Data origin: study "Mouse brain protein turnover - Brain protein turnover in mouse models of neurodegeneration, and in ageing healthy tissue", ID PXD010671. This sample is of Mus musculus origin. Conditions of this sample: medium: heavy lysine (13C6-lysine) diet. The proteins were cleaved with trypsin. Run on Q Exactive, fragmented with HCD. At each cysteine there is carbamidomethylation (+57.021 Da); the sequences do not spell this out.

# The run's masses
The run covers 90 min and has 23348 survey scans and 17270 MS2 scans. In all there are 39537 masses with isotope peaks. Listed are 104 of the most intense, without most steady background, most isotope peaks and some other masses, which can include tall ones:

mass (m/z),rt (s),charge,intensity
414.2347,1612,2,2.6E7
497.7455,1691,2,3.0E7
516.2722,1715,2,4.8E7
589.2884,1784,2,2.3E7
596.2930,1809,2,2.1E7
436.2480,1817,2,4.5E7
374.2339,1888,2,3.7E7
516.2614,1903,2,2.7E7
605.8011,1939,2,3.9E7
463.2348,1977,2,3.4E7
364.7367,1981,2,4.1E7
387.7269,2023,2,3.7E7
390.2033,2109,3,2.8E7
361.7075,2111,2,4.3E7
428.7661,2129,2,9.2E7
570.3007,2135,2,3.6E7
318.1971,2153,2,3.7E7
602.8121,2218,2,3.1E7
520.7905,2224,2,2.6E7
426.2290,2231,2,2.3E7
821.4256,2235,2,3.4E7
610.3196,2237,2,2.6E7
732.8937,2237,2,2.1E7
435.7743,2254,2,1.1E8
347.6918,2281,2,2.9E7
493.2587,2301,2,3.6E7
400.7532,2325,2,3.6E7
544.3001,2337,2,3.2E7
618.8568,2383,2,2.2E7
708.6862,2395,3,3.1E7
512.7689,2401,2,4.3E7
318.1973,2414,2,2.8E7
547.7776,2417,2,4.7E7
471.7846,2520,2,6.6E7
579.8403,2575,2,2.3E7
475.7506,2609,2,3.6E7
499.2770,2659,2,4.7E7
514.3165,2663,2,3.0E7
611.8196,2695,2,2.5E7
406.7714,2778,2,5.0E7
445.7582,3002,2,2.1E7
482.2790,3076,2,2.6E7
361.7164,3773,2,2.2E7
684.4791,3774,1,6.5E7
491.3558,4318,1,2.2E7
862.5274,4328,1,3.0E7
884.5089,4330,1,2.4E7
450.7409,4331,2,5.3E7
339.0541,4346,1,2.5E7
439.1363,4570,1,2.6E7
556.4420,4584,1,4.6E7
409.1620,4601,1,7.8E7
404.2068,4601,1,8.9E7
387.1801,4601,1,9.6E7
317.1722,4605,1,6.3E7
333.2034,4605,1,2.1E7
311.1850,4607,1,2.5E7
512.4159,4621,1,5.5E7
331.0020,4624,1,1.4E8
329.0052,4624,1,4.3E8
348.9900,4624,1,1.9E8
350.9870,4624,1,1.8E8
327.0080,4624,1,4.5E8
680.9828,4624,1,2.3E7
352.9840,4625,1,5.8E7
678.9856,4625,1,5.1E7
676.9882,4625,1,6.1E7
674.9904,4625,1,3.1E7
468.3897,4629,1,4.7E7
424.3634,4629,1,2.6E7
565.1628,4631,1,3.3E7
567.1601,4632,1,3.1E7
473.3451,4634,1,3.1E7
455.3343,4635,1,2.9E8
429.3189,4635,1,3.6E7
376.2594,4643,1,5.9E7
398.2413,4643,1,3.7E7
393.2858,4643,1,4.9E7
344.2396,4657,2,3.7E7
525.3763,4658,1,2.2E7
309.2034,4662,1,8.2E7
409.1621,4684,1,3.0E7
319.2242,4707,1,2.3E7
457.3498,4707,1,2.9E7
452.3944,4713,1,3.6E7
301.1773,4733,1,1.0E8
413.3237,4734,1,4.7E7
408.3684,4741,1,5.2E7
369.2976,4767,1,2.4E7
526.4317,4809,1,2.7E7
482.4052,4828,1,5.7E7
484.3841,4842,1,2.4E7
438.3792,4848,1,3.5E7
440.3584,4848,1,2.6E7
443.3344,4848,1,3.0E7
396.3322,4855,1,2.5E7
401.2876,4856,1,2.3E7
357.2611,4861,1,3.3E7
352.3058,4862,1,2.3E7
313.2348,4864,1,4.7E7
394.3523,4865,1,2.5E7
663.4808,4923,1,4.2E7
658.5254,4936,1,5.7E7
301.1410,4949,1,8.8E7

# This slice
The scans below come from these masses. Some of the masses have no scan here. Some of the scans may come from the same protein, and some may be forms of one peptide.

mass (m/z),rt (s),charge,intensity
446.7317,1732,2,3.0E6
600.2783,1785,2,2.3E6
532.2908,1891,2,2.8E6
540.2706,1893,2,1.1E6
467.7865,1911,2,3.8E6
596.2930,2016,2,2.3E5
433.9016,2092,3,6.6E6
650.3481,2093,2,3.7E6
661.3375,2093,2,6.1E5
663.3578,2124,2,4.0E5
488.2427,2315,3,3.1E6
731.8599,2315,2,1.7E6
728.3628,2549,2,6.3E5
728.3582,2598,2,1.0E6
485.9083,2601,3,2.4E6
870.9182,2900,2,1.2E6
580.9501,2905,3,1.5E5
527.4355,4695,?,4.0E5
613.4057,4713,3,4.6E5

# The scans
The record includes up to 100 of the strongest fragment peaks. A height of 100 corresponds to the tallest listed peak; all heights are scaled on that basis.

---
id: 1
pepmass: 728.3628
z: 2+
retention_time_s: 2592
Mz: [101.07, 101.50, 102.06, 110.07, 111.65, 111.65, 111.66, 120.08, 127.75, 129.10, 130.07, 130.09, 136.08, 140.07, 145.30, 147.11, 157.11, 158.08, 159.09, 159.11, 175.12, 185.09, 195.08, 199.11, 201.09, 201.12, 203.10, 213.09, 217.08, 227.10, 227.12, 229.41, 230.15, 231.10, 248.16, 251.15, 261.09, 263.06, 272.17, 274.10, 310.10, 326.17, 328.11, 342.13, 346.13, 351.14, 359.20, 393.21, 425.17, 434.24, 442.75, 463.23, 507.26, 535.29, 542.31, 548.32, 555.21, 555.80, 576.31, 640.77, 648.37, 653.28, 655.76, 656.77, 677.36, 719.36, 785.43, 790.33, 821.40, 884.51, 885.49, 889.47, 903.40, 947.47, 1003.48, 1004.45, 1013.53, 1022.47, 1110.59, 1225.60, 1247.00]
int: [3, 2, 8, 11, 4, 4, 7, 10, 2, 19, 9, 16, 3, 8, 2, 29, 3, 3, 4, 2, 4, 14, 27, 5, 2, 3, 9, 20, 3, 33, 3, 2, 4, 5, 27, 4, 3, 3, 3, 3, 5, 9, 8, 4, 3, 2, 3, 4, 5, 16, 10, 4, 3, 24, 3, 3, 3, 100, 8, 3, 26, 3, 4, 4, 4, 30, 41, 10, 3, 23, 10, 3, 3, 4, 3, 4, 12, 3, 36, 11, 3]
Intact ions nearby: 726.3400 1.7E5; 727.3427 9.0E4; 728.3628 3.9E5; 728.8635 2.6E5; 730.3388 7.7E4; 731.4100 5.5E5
Interpreted peaks: 147.11 = y1 +K | 248.16 = y2 +T | 434.24 = y3 +W | 535.29 = y4 +T | 648.37 = y5 +L | 785.43 = y6 +H | 393.21 = y6^2 | 884.51 = y7 +V | 442.75 = y7^2 | 1013.53 = y8 +E | 507.26 = y8^2 | 1110.59 = y9 +P | 555.80 = y9^2 | 1225.60 = y10 +D | 231.10 = b2 +ET | 346.13 = b3 +D | 1022.47 = b9 | 129.10 = y1-H2O | 130.09 = y1-NH3 | 230.15 = y2-H2O | 213.09 = b2-H2O | 328.11 = b3-H2O | 425.17 = b4-H2O | 653.28 = b6-H2O | 790.33 = b7-H2O | 1004.45 = b9-H2O | 102.06 = a1 | 203.10 = a2 | 719.36 = p-H2O^2 | 199.11 = int PE-CO | 217.08 = int TD | 227.10 = int PE | 251.15 = int HL | 326.17 = int PEV | 342.13 = int DPE | 463.23 = int PEVH | 576.31 = int PEVHL | 677.36 = int PEVHLT | 110.07 = imm. H | 159.09 = imm. W
Matches:
1) ETDPEVHLTWTK: 99%
Source protein: Solute carrier family 12 member 5 (Slc12a5, Q91V14)

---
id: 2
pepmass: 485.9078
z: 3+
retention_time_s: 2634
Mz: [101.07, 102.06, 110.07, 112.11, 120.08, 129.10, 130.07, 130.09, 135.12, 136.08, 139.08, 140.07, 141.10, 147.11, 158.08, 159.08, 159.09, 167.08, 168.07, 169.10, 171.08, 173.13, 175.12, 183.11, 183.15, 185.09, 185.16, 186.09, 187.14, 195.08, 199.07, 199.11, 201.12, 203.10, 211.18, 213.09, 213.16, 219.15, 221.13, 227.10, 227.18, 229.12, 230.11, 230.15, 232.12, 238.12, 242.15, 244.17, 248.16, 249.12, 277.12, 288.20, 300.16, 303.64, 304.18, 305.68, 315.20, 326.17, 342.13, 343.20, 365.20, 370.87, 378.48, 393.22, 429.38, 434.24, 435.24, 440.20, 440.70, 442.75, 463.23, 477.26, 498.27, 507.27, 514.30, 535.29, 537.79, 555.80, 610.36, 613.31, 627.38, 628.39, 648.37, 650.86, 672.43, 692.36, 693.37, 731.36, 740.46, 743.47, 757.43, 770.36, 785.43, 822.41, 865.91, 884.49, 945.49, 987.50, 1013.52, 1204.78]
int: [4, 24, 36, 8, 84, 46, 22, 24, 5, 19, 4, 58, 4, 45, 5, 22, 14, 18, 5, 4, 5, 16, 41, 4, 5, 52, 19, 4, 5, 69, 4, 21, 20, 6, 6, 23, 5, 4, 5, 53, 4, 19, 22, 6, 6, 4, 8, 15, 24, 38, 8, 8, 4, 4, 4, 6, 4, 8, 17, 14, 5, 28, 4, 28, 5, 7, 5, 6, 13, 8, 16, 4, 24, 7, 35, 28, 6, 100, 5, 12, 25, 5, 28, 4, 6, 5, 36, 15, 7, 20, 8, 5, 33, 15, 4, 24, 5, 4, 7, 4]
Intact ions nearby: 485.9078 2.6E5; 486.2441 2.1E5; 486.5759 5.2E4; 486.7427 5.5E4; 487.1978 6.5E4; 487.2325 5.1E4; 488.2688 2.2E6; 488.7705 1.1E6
The same neutral mass as scan 1, at another charge. The peaks in common include scan 1's y5, y6, y6^2, y7, y7^2, y8, y8^2 and y9^2.
Interpreted peaks: 147.11 = y1 +K | 248.16 = y2 +T | 434.24 = y3 +W | 535.29 = y4 +T | 648.37 = y5 +L | 785.43 = y6 +H | 393.22 = y6^2 | 884.49 = y7 +V | 442.75 = y7^2 | 1013.52 = y8 +E | 507.27 = y8^2 | 555.80 = y9^2 +P | 370.87 = y9^3 | 613.31 = y10^2 +D | 129.10 = y1-H2O | 130.09 = y1-NH3 | 230.15 = y2-H2O | 498.27 = y8-H2O^2 | 213.09 = b2-H2O | 102.06 = a1 | 203.10 = a2 | 326.17 = int PEV | 342.13 = int DPE | 463.23 = int PEVH | 110.07 = imm. H | 159.09 = imm. W
Matches:
1) ETDPEVHLTWTK: 99%
Source protein: Solute carrier family 12 member 5 (Slc12a5, Q91V14)

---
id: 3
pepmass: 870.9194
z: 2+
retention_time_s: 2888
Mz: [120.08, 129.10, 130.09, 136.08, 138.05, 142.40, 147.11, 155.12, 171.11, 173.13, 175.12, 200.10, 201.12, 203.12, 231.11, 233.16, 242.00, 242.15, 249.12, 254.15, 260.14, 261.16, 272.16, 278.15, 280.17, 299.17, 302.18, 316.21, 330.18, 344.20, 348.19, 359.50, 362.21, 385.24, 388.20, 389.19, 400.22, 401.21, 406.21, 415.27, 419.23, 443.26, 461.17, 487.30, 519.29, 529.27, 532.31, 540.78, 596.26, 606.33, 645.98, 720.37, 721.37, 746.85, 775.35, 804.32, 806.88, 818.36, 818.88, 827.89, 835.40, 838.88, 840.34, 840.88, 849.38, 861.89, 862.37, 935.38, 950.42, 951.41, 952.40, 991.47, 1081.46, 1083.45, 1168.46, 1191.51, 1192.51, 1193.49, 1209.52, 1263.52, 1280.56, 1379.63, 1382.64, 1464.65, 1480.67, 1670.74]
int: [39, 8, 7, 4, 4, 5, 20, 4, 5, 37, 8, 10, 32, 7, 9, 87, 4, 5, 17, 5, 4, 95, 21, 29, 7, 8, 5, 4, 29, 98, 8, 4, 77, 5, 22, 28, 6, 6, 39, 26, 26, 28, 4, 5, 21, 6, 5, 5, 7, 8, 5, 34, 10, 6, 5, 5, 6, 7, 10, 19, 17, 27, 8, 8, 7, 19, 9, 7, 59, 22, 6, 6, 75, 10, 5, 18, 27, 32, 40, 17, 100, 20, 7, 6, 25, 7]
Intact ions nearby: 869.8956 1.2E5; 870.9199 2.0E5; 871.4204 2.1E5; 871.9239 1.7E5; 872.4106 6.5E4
Interpreted peaks: 147.11 = y1 +K | 278.15 = y2 +M | 406.21 = y3 +Q | 519.29 = y4 +I | 606.33 = y5 +S | 720.37 = y6 +N | 835.40 = y7 +D | 950.42 = y8 +D | 1081.46 = y9 +M | 1209.52 = y10 +Q | 1280.56 = y11 +A | 1379.63 = y12 +V | 1480.67 = y13 +T | 261.16 = b2 +IF | 362.21 = b3 +T | 532.31 = b5 +VA | 129.10 = y1-H2O | 130.09 = y1-NH3 | 260.14 = y2-H2O | 388.20 = y3-H2O | 389.19 = y3-NH3 | 1191.51 = y10-H2O | 1192.51 = y10-NH3 | 596.26 = y10-H2O^2 | 1263.52 = y11-NH3 | 344.20 = b3-H2O | 443.26 = b4-H2O | 233.16 = a2 | 171.11 = int VA | 173.13 = int TV-CO | 200.10 = int AQ | 201.12 = int TV | 231.11 = int FT-H2O | 249.12 = int FT | 254.15 = int TVA-H2O | 272.16 = int TVA | 299.17 = int VAQ | 330.18 = int FTV-H2O | 348.19 = int FTV | 400.22 = int TVAQ | 419.23 = int FTVA | 120.08 = imm. F
Matches:
1) IFTVAQMDDNSIQMK: 99%
Source protein: Solute carrier family 12 member 5 (Slc12a5, Q91V14) (or a close relative)

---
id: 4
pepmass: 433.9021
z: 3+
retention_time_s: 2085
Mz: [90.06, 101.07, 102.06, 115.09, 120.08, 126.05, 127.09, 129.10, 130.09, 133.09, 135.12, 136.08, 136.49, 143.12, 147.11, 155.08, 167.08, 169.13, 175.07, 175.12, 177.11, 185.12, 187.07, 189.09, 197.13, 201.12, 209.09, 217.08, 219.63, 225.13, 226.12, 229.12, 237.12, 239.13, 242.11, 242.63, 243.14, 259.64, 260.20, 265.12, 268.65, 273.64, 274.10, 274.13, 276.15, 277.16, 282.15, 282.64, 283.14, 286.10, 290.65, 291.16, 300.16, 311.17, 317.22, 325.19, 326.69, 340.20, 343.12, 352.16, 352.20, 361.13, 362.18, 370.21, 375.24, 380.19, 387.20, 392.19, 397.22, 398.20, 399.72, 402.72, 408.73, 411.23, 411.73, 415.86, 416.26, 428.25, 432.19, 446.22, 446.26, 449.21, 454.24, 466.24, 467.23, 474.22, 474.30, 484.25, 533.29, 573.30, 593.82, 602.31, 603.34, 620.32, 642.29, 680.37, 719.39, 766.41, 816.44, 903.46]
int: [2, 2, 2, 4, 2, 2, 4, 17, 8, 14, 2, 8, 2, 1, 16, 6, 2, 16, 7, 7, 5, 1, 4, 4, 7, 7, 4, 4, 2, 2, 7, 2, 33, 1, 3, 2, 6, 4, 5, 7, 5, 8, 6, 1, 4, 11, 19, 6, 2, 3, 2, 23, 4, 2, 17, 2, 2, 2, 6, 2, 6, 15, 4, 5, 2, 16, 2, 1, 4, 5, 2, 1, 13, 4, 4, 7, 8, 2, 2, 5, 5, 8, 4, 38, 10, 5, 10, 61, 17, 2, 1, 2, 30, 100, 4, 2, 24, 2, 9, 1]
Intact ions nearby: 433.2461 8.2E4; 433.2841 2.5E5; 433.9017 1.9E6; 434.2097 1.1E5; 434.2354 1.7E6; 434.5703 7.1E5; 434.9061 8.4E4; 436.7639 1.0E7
Interpreted peaks: 147.11 = y1 +K | 260.20 = y2 +I | 317.22 = y3 +G | 446.26 = y4 +E | 533.29 = y5 +S | 620.32 = y6 +S | 719.39 = y7 +V | 816.44 = y8 +P | 408.73 = y8^2 | 243.14 = b2 +NK | 300.16 = b3 +G | 397.22 = b4 +P | 484.25 = b5 +S | 242.63 = b5^2 | 291.16 = b6^2 +P | 680.37 = b7 +V | 129.10 = y1-H2O | 130.09 = y1-NH3 | 428.25 = y4-H2O | 602.31 = y6-H2O | 399.72 = y8-H2O^2 | 226.12 = b2-NH3 | 283.14 = b3-NH3 | 380.19 = b4-NH3 | 466.24 = b5-H2O | 282.64 = b6-NH3^2 | 127.09 = int GP-CO | 155.08 = int GP | 169.13 = int PV-CO | 175.07 = int SS | 187.07 = int EG | 189.09 = int SE-CO | 197.13 = int PV | 217.08 = int SE | 242.11 = int GPS | 274.10 = int SEG | 361.13 = int SSEG | 370.21 = int KGPS | 102.06 = imm. E
Matches:
1) NKGPSPVSSEGIK: 99%
Source protein: Solute carrier family 12 member 5 (Slc12a5, Q91V14)
Further peaks fit a co-eluting peptide: TYEVSLR, charge 2, m/z 434.23; its peaks: 175.12 = y1 | 265.12 = b2 | 375.24 = y3 | 474.30 = y4 | 603.34 = y5 | 766.41 = y6

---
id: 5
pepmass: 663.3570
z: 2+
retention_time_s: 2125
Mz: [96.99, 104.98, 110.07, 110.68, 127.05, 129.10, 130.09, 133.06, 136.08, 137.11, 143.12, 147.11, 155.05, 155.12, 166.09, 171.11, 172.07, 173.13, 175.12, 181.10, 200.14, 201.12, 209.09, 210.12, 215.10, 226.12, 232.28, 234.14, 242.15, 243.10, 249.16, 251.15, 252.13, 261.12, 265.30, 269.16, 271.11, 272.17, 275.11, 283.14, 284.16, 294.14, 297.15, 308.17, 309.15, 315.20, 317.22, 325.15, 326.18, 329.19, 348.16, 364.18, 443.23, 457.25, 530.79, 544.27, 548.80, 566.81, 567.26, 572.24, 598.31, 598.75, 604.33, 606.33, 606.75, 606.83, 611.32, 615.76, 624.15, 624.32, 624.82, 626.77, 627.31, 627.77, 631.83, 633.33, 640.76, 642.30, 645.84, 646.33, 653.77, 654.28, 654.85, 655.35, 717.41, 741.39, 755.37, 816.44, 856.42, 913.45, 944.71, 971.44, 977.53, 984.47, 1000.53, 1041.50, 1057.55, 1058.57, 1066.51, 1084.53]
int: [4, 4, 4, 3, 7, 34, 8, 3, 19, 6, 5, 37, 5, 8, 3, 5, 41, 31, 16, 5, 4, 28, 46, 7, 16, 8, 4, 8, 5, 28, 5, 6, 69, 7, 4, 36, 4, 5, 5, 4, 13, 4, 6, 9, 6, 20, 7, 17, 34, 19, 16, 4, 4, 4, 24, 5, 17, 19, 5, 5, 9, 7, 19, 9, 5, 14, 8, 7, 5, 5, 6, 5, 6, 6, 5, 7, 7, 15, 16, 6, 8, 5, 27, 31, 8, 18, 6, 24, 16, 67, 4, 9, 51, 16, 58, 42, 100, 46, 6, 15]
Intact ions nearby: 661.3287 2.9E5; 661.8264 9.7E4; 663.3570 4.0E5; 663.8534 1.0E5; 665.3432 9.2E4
Interpreted peaks: 147.11 = y1 +K | 317.22 = y3 +GI | 816.44 = y8 | 1000.53 = y10 +PS | 1057.55 = y11 +G | 269.16 = b2 +(+26.02)-NK | 326.18 = b3 +G | 1066.51 = b11 | 129.10 = y1-H2O | 130.09 = y1-NH3 | 443.23 = y9-H2O^2 | 251.15 = b2-H2O | 252.13 = b2-NH3 | 308.17 = b3-H2O | 309.15 = b3-NH3 | 654.85 = p-NH3^2 | 284.16 = int SPV | 655.35 = p-NH3^2 13C
Matches:
1) (+26.02)-NKGPSPVSSEGIK: 45%
2) none of these: 55%
Source protein: Solute carrier family 12 member 5 (Slc12a5, Q91V14), if the peptide is right

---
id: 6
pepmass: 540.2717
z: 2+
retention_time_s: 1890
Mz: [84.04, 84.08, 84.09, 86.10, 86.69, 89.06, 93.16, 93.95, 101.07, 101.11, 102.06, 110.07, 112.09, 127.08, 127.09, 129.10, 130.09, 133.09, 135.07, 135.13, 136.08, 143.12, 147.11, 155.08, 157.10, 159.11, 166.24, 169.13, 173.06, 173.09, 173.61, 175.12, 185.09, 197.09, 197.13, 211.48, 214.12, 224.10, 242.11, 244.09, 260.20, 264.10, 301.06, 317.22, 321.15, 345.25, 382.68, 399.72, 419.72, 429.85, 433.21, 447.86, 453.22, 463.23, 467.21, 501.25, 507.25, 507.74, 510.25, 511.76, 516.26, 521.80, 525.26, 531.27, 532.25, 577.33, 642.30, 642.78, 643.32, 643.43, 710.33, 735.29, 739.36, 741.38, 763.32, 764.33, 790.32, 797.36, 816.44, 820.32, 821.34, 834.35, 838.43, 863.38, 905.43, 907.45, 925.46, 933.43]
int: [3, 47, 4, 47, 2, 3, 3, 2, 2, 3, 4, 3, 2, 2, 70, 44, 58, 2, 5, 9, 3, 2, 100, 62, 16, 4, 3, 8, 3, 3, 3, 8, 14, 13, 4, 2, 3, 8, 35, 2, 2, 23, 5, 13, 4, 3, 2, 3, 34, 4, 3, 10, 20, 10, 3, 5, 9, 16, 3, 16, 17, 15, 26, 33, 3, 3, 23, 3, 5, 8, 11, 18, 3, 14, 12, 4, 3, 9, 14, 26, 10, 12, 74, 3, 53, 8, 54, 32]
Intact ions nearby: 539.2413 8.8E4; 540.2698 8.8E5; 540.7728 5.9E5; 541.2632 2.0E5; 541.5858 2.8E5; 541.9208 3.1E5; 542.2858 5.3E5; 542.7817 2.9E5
Against scan 4, this peptide measures about 220.16 Da lighter. Recurring here: that scan's y1, y2 and y3.
Interpreted peaks: 147.11 = y1 +K | 260.20 = y2 +I | 317.22 = y3 +G | 642.30 = y6 +SSE(+21.98) | 741.38 = y7 +V | 838.43 = y8 +P | 419.72 = y8^2 | 925.46 = y9 +S | 463.23 = y9^2 | 511.76 = y10^2 +P | 155.08 = b2 +GP | 242.11 = b3 +S | 525.26 = b6 +PVS | 763.32 = b8 +SE(+21.98) | 933.43 = b10 +GI | 129.10 = y1-H2O | 130.09 = y1-NH3 | 907.45 = y9-H2O | 224.10 = b3-H2O | 321.15 = b4-H2O | 127.09 = a2 | 214.12 = a3 | 905.43 = a10 | 531.27 = p-H2O^2 | 157.10 = int PS-CO | 169.13 = int PV-CO | 185.09 = int PS | 197.13 = int PV | 84.08 = imm. K-NH3 | 86.10 = imm. L/I | 101.11 = imm. K
Matches:
1) GPSPVSSEGIK plus a sodium ion in place of a proton (+21.982 Da), site not determined: 90%
Source protein: Solute carrier family 12 member 5 (Slc12a5, Q91V14)

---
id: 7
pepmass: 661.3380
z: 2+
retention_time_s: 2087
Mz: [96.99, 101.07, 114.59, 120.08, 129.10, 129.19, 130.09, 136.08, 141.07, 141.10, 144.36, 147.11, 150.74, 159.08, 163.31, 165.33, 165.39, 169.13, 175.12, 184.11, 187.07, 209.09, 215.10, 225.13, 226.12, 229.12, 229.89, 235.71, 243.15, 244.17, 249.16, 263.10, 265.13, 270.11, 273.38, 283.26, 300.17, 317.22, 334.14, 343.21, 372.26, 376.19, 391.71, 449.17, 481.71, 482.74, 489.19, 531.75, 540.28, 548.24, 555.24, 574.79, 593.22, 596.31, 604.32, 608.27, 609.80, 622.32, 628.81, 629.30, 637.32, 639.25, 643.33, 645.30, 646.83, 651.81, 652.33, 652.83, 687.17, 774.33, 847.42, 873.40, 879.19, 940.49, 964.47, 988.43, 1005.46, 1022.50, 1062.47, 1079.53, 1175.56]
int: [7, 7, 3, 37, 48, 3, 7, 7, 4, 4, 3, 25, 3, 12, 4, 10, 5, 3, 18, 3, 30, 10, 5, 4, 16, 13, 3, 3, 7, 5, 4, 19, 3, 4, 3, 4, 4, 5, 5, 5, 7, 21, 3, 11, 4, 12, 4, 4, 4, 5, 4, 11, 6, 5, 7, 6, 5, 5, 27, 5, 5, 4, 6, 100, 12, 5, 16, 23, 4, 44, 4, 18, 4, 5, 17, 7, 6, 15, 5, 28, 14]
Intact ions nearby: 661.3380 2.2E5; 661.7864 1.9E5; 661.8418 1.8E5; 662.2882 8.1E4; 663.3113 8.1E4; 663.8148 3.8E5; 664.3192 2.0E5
Against scan 4, the neutral mass is about 21.98 Da heavier. The peaks in common include scan 4's b2, b3, y1 and y3.
Interpreted peaks: 147.11 = y1 +K | 317.22 = y3 +GI | 1022.50 = y10 | 1079.53 = y11 +G | 540.28 = y11^2 | 604.32 = y12^2 +K | 243.15 = b2 +NK | 300.17 = b3 +G | 1005.46 = b10 | 1062.47 = b11 +G | 531.75 = b11^2 | 1175.56 = b12 +I | 129.10 = y1-H2O | 130.09 = y1-NH3 | 225.13 = b2-H2O | 226.12 = b2-NH3 | 988.43 = b10-NH3 | 652.33 = p-H2O^2 | 652.83 = p-NH3^2
Matches:
1) NKGPSPVSSEGIK and a sodium ion in place of a proton (+21.982 Da), position not fixed by the fragments: 90%
Source protein: Solute carrier family 12 member 5 (Slc12a5, Q91V14)

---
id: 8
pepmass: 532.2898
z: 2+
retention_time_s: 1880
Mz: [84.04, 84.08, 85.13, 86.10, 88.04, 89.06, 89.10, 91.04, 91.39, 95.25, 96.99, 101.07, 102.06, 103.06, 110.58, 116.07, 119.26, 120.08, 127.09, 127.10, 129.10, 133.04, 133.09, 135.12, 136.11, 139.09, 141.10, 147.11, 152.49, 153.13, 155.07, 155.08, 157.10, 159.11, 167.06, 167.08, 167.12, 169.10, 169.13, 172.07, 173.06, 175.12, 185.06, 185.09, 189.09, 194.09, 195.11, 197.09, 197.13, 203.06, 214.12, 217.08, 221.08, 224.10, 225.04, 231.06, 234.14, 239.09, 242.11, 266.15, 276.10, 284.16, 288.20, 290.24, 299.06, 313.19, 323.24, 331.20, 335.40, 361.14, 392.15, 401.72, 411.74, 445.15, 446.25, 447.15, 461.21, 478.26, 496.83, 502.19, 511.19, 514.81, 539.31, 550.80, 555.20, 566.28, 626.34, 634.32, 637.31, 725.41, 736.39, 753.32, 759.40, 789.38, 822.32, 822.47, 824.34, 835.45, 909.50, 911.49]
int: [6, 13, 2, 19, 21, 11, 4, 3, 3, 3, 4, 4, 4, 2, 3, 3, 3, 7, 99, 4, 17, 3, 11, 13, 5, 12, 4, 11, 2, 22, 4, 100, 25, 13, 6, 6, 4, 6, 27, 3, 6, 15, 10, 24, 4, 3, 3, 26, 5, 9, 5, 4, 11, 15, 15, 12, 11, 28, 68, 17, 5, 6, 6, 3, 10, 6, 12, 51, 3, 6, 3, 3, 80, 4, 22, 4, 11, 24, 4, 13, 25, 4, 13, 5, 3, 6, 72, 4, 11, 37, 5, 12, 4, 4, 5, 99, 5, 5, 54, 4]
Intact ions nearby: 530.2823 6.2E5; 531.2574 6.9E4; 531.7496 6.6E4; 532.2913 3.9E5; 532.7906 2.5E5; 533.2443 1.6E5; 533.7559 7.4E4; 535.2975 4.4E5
Relative to scan 6, this peptide measures about 15.96 Da lighter. The peaks in common include that scan's b2 and b3. Shifted by that mass, divided by the ion's charge: that scan's y6 to 626.34, y7 to 725.41, y8 to 822.47, y8^2 to 411.74, y9 to 909.50.
Interpreted peaks: 153.13 = y1 +K(+6.02) | 323.24 = y3 +GI | 539.31 = y5 +SE | 626.34 = y6 +S | 725.41 = y7 +V | 822.47 = y8 +P | 411.74 = y8^2 | 909.50 = y9 +S | 155.08 = b2 +GP | 242.11 = b3 +S | 135.12 = y1-H2O | 136.11 = y1-NH3 | 446.25 = y9-H2O^2 | 224.10 = b3-H2O | 127.09 = a2 | 214.12 = a3 | 157.10 = int PS-CO | 167.08 = int PS-H2O | 169.13 = int PV-CO | 185.09 = int PS | 189.09 = int SE-CO | 197.13 = int PV | 217.08 = int SE | 266.15 = int SPV-H2O | 284.16 = int SPV | 361.14 = int SSEG | 84.04 = imm. E-H2O | 86.10 = imm. L/I | 102.06 = imm. E
Matches:
1) GPSPVSSEGIK(+6.02): 99%
Source protein: Solute carrier family 12 member 5 (Slc12a5, Q91V14)

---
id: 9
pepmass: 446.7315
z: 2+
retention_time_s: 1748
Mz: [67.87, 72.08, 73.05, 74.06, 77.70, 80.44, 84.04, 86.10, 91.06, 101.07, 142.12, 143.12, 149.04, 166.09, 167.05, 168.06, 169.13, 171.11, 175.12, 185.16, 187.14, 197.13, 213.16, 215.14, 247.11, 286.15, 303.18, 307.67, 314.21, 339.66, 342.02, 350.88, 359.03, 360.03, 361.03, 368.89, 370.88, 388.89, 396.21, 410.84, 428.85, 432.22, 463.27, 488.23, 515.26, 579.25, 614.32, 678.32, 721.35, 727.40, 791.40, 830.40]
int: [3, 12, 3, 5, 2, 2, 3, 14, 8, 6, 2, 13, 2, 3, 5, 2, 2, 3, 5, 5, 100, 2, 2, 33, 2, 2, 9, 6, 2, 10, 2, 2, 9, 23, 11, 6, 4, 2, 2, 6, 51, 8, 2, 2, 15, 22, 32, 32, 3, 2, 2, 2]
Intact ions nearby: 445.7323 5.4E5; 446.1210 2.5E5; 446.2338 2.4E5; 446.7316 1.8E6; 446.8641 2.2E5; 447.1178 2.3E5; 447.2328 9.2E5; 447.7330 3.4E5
Interpreted peaks: 175.12 = y1 +R | 303.18 = y2 +Q | 432.22 = y3 +E | 579.25 = y4 +M(+15.99) | 678.32 = y5 +V | 339.66 = y5^2 | 396.21 = y6^2 +L | 215.14 = b2 +TL | 314.21 = b3 +V | 286.15 = y2-NH3 | 515.26 = y4-CH4SO | 614.32 = y5-CH4SO | 307.67 = y5-CH4SO^2 | 197.13 = b2-H2O | 74.06 = a1 | 187.14 = a2 | 185.16 = int LV-CO | 213.16 = int LV | 247.11 = int VM(+15.99) | 72.08 = imm. V | 84.04 = imm. E-H2O | 86.10 = imm. L/I | 101.07 = imm. Q
Matches:
1) TLVM(+15.99)EQR: 99%
Source protein: Solute carrier family 12 member 5 (Slc12a5, Q91V14)

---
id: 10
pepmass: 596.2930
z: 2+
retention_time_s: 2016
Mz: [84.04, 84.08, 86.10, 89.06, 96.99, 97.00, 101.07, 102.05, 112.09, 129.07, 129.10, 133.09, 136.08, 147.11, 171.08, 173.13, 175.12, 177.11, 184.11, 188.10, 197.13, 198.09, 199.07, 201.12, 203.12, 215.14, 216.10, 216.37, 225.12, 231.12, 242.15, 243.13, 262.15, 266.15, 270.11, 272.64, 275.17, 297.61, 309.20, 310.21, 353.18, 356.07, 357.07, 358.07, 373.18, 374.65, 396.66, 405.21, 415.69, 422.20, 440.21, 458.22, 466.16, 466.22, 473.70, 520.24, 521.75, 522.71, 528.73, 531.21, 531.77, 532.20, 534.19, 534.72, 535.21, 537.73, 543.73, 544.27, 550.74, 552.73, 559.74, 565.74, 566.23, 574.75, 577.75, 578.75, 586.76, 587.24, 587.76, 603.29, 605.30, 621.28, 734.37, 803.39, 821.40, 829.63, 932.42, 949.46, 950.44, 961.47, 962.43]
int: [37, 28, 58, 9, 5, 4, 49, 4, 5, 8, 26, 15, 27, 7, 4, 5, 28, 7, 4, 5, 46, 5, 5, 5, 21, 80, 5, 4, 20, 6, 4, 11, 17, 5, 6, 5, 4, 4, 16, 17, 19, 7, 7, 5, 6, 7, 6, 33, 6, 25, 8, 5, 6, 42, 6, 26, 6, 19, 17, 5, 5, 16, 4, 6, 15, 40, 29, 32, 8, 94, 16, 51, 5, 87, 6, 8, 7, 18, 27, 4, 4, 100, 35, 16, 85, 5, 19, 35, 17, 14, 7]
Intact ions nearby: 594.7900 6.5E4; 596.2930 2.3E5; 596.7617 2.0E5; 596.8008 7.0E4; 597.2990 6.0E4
Interpreted peaks: 175.12 = y1 +R | 262.15 = y2 +S | 405.21 = y3 +E(+14.02) | 520.24 = y4 +D | 621.28 = y5 +T | 734.37 = y6 +I | 821.40 = y7 +S | 949.46 = y8 +Q | 531.77 = y9^2 +I | 243.13 = b2 +EI | 458.22 = b4 +QS | 803.39 = y7-H2O | 932.42 = y8-NH3 | 466.22 = y8-H2O^2 | 225.12 = b2-H2O | 353.18 = b3-H2O | 440.21 = b4-H2O | 102.05 = a1 | 215.14 = a2 | 84.04 = imm. E-H2O | 86.10 = imm. L/I | 101.07 = imm. Q | 112.09 = imm. R-NH3
Matches:
1) EIQSITDE(+14.02)SR: 85%
2) none of these: 15%
Source protein: Solute carrier family 12 member 5 (Slc12a5, Q91V14)

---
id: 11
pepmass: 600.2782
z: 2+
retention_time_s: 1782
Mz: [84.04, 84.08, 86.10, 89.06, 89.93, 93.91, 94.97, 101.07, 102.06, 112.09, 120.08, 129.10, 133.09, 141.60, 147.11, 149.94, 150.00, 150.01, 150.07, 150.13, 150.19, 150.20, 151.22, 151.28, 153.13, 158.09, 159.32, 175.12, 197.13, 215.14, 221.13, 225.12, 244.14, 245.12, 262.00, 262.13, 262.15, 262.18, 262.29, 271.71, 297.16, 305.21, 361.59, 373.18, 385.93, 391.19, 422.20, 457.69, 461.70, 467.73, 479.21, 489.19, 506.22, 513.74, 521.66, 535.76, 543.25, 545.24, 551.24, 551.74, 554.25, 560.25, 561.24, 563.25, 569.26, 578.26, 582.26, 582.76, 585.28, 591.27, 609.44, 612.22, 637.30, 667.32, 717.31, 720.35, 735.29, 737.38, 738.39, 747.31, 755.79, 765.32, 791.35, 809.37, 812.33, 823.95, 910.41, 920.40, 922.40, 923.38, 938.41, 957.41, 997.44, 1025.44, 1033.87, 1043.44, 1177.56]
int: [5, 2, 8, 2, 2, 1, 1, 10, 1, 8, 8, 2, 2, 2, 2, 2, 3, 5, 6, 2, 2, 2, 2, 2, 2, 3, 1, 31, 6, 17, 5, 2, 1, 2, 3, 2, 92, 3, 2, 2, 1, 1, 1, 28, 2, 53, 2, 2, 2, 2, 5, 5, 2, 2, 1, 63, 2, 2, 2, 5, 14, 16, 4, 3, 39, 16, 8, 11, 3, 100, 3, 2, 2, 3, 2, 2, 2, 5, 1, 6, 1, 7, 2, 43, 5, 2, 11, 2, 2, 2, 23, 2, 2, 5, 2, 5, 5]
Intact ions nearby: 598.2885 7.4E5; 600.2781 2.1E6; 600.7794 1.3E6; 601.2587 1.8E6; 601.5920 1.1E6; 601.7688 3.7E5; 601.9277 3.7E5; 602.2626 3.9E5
Interpreted peaks: none made
Matches: unassigned

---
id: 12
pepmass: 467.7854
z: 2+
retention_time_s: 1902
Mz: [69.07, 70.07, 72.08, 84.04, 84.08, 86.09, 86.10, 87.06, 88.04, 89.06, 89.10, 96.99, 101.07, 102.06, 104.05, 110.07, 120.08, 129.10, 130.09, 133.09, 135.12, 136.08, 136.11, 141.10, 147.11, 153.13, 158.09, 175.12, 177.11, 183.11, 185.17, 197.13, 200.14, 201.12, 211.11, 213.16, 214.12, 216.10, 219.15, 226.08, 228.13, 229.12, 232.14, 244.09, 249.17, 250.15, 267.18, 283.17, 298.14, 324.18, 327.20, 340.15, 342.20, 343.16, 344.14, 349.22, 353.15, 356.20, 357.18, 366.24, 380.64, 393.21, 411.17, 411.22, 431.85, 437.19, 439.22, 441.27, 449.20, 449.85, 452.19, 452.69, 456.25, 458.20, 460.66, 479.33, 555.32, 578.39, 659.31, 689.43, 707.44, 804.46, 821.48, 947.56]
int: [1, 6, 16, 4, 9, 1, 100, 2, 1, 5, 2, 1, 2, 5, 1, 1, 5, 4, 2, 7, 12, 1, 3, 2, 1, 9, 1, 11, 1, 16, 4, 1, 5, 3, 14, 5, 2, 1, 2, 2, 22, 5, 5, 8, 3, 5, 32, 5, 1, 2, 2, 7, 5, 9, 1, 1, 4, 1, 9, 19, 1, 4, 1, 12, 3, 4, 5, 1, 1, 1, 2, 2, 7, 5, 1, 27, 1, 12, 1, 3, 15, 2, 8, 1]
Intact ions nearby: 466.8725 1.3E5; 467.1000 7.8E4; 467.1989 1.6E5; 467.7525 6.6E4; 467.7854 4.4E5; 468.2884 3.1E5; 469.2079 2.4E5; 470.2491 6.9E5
Interpreted peaks: 153.13 = y1 +K(+6.02) | 267.18 = y2 +N | 366.24 = y3 +V | 479.33 = y4 +I | 578.39 = y5 +V | 707.44 = y6 +E | 821.48 = y7 +N | 228.13 = b2 +LN | 357.18 = b3 +E | 456.25 = b4 +V | 135.12 = y1-H2O | 136.11 = y1-NH3 | 249.17 = y2-H2O | 250.15 = y2-NH3 | 349.22 = y3-NH3 | 689.43 = y6-H2O | 804.46 = y7-NH3 | 211.11 = b2-NH3 | 340.15 = b3-NH3 | 439.22 = b4-NH3 | 200.14 = a2 | 185.17 = int VI-CO | 201.12 = int EV-CO | 213.16 = int VI | 214.12 = int VN | 216.10 = int NE-CO | 226.08 = int NE-H2O | 229.12 = int EV | 244.09 = int NE | 327.20 = int IVN | 342.20 = int EVI | 343.16 = int NEV | 441.27 = int EVIV | 72.08 = imm. V | 84.04 = imm. E-H2O | 86.10 = imm. L/I | 87.06 = imm. N | 102.06 = imm. E
Matches:
1) LNEVIVNK(+6.02): 99%
Source protein: Solute carrier family 12 member 5 (Slc12a5, Q91V14) (or a close relative)

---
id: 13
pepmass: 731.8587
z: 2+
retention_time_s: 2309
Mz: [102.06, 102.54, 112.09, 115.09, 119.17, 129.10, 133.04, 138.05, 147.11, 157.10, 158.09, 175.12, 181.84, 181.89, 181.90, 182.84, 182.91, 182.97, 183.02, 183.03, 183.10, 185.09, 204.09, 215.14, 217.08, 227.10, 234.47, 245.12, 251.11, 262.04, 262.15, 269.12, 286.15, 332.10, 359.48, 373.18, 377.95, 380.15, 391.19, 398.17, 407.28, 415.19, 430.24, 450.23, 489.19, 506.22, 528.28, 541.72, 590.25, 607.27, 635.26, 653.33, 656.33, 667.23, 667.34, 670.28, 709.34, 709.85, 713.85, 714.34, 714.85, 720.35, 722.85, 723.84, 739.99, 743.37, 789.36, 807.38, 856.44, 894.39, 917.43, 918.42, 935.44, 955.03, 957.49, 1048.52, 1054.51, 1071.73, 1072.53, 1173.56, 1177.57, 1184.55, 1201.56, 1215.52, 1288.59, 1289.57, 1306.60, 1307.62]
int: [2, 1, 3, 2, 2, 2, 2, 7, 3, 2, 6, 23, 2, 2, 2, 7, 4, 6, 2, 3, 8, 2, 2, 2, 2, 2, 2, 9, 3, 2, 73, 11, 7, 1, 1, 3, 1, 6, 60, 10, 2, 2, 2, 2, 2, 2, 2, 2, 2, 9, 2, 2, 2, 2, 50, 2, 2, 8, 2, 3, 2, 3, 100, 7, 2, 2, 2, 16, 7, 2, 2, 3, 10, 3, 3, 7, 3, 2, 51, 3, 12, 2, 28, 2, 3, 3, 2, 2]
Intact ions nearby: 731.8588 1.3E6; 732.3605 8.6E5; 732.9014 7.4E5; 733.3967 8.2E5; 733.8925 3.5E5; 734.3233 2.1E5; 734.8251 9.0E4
Relative to scan 10, this peptide measures about 271.13 Da heavier. Recurring here: that scan's y1 and y2. Moved by the same mass, divided by the ion's charge: that scan's y9^2 to 667.34 (y11^2 here).
Interpreted peaks: 175.12 = y1 +R | 262.15 = y2 +S | 391.19 = y3 +E | 506.22 = y4 +D | 607.27 = y5 +T | 720.35 = y6 +I | 807.38 = y7 +S | 935.44 = y8 +Q | 1048.52 = y9 +I | 1177.57 = y10 +E | 667.34 = y11^2 +R | 286.15 = b2 +ER | 415.19 = b3 +E | 528.28 = b4 +I | 656.33 = b5 +Q | 743.37 = b6 +S | 856.44 = b7 +I | 957.49 = b8 +T | 1072.53 = b9 +D | 1201.56 = b10 +E | 1288.59 = b11 +S | 158.09 = y1-NH3 | 245.12 = y2-NH3 | 373.18 = y3-H2O | 489.19 = y4-NH3 | 590.25 = y5-NH3 | 789.36 = y7-H2O | 917.43 = y8-H2O | 918.42 = y8-NH3 | 269.12 = b2-NH3 | 398.17 = b3-NH3 | 1054.51 = b9-H2O | 1184.55 = b10-NH3 | 102.06 = a1 | 722.85 = p-H2O^2 | 215.14 = int IT | 217.08 = int TD | 332.10 = int DES | 112.09 = imm. R-NH3
Matches:
1) EREIQSITDESR: 99%
Source protein: Solute carrier family 12 member 5 (Slc12a5, Q91V14)

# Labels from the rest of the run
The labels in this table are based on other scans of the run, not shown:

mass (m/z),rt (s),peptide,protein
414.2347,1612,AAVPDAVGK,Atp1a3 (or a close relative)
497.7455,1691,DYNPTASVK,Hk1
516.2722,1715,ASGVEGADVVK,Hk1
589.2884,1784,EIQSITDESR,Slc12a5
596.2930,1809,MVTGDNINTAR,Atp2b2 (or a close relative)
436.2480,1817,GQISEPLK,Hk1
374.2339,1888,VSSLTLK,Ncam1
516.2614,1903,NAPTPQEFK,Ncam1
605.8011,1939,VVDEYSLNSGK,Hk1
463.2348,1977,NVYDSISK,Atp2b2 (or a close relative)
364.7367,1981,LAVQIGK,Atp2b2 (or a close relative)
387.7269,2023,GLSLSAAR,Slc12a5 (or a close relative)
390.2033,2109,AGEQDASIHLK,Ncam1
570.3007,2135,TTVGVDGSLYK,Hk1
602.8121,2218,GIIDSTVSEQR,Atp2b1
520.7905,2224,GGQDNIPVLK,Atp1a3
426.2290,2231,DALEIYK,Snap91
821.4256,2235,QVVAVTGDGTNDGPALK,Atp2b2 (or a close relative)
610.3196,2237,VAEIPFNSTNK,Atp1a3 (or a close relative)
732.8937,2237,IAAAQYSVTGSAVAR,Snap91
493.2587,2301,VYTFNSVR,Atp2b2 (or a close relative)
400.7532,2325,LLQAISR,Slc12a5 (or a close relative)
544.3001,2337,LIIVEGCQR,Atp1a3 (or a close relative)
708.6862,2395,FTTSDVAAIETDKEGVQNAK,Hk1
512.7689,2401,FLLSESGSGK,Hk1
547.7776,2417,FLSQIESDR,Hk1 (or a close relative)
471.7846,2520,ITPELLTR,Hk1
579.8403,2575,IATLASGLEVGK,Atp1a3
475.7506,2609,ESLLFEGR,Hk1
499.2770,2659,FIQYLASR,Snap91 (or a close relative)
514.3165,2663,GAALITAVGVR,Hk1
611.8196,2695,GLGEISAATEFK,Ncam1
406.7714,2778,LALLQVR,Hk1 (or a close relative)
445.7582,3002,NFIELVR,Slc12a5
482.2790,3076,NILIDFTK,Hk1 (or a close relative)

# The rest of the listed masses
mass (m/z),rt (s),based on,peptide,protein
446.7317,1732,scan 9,TLVM(+15.99)EQR,Slc12a5
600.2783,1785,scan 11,not assigned,-
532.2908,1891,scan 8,GPSPVSSEGIK(+6.02),Slc12a5
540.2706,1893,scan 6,GPSPVSSEGIK + a sodium ion in place of a proton (+21.982 Da) (site open),Slc12a5
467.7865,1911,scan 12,LNEVIVNK(+6.02),Slc12a5 (or a close relative)
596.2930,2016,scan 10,EIQSITDE(+14.02)SR,Slc12a5
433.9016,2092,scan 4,NKGPSPVSSEGIK,Slc12a5
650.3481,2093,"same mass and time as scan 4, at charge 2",NKGPSPVSSEGIK,Slc12a5
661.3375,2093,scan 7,NKGPSPVSSEGIK with a sodium ion in place of a proton (+21.982 Da) (unlocalised),Slc12a5
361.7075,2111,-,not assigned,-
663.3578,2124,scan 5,(+26.02)-NKGPSPVSSEGIK (only a guess),"Slc12a5, if the peptide is right"
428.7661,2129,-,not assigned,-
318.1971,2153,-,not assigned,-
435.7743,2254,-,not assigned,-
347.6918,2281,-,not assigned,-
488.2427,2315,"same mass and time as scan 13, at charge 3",EREIQSITDESR,Slc12a5
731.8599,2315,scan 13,EREIQSITDESR,Slc12a5
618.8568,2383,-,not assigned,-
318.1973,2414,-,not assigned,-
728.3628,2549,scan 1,ETDPEVHLTWTK,Slc12a5
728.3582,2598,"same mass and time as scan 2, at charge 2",ETDPEVHLTWTK,Slc12a5
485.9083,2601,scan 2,ETDPEVHLTWTK,Slc12a5
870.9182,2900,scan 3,IFTVAQMDDNSIQMK,Slc12a5 (or a close relative)
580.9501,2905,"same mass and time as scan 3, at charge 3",IFTVAQMDDNSIQMK,Slc12a5 (or a close relative)
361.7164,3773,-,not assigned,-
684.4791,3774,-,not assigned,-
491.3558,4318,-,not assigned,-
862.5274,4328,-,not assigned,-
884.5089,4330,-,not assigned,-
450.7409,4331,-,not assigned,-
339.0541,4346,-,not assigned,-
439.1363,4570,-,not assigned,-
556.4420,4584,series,"probably a PEG-type polymer or detergent, in a series 44.026 Da apart in neutral mass",-
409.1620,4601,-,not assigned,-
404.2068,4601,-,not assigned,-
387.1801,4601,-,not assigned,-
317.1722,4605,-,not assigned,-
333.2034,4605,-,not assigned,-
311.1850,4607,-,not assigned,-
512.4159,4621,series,"probably a PEG-type polymer or detergent, in a series 44.026 Da apart in neutral mass",-
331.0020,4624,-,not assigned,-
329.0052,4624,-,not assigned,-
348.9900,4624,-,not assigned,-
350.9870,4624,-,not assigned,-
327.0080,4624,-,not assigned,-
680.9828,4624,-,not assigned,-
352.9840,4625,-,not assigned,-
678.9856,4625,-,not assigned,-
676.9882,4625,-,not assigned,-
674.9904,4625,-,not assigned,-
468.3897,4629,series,"probably a PEG-type polymer or detergent, in a series 44.026 Da apart in neutral mass",-
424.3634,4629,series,"probably a PEG-type polymer or detergent, in a series 44.026 Da apart in neutral mass",-
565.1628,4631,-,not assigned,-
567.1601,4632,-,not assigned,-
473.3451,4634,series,"probably a PEG-type polymer or detergent, in a series 44.026 Da apart in neutral mass",-
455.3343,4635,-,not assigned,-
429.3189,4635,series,"probably a PEG-type polymer or detergent, in a series 44.026 Da apart in neutral mass",-
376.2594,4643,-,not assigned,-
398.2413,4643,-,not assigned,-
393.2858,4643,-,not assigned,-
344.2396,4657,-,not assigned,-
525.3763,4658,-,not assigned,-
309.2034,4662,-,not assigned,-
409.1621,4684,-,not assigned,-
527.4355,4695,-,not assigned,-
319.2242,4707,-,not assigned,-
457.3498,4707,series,"probably a PEG-type polymer or detergent, in a series 44.026 Da apart in neutral mass",-
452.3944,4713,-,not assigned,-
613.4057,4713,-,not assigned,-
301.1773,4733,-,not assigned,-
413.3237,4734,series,"probably a PEG-type polymer or detergent, in a series 44.026 Da apart in neutral mass",-
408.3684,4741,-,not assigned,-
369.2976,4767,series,"probably a PEG-type polymer or detergent, in a series 44.026 Da apart in neutral mass",-
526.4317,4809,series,"probably a PEG-type polymer or detergent, in a series 44.026 Da apart in neutral mass",-
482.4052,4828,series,"probably a PEG-type polymer or detergent, in a series 44.026 Da apart in neutral mass",-
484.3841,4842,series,"probably a PEG-type polymer or detergent, in a series 44.026 Da apart in neutral mass",-
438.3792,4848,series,"probably a PEG-type polymer or detergent, in a series 44.026 Da apart in neutral mass",-
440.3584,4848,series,"probably a PEG-type polymer or detergent, in a series 44.026 Da apart in neutral mass",-
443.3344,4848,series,"probably a PEG-type polymer or detergent, in a series 44.026 Da apart in neutral mass",-
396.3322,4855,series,"probably a PEG-type polymer or detergent, in a series 44.026 Da apart in neutral mass",-
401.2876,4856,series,"probably a PEG-type polymer or detergent, in a series 44.026 Da apart in neutral mass",-
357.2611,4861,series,"probably a PEG-type polymer or detergent, in a series 44.026 Da apart in neutral mass",-
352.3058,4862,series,"probably a PEG-type polymer or detergent, in a series 44.026 Da apart in neutral mass",-
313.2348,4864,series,"probably a PEG-type polymer or detergent, in a series 44.026 Da apart in neutral mass",-
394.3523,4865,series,"probably a PEG-type polymer or detergent, in a series 44.026 Da apart in neutral mass",-
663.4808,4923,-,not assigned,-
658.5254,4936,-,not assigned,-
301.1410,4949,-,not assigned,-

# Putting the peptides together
- Scans 1, 2, 3, 4, 6, 7, 8, 9, 10, 12 and 13: 8 peptides of Solute carrier family 12 member 5 (Slc12a5, Q91V14). These scans cover residues 881-895, 929-935, 950-961, 1021-1032, 1040-1052 and 1078-1085 of its 1138 residues. 2 of the peptides could also come from a close relative. Scan 5 may belong here too.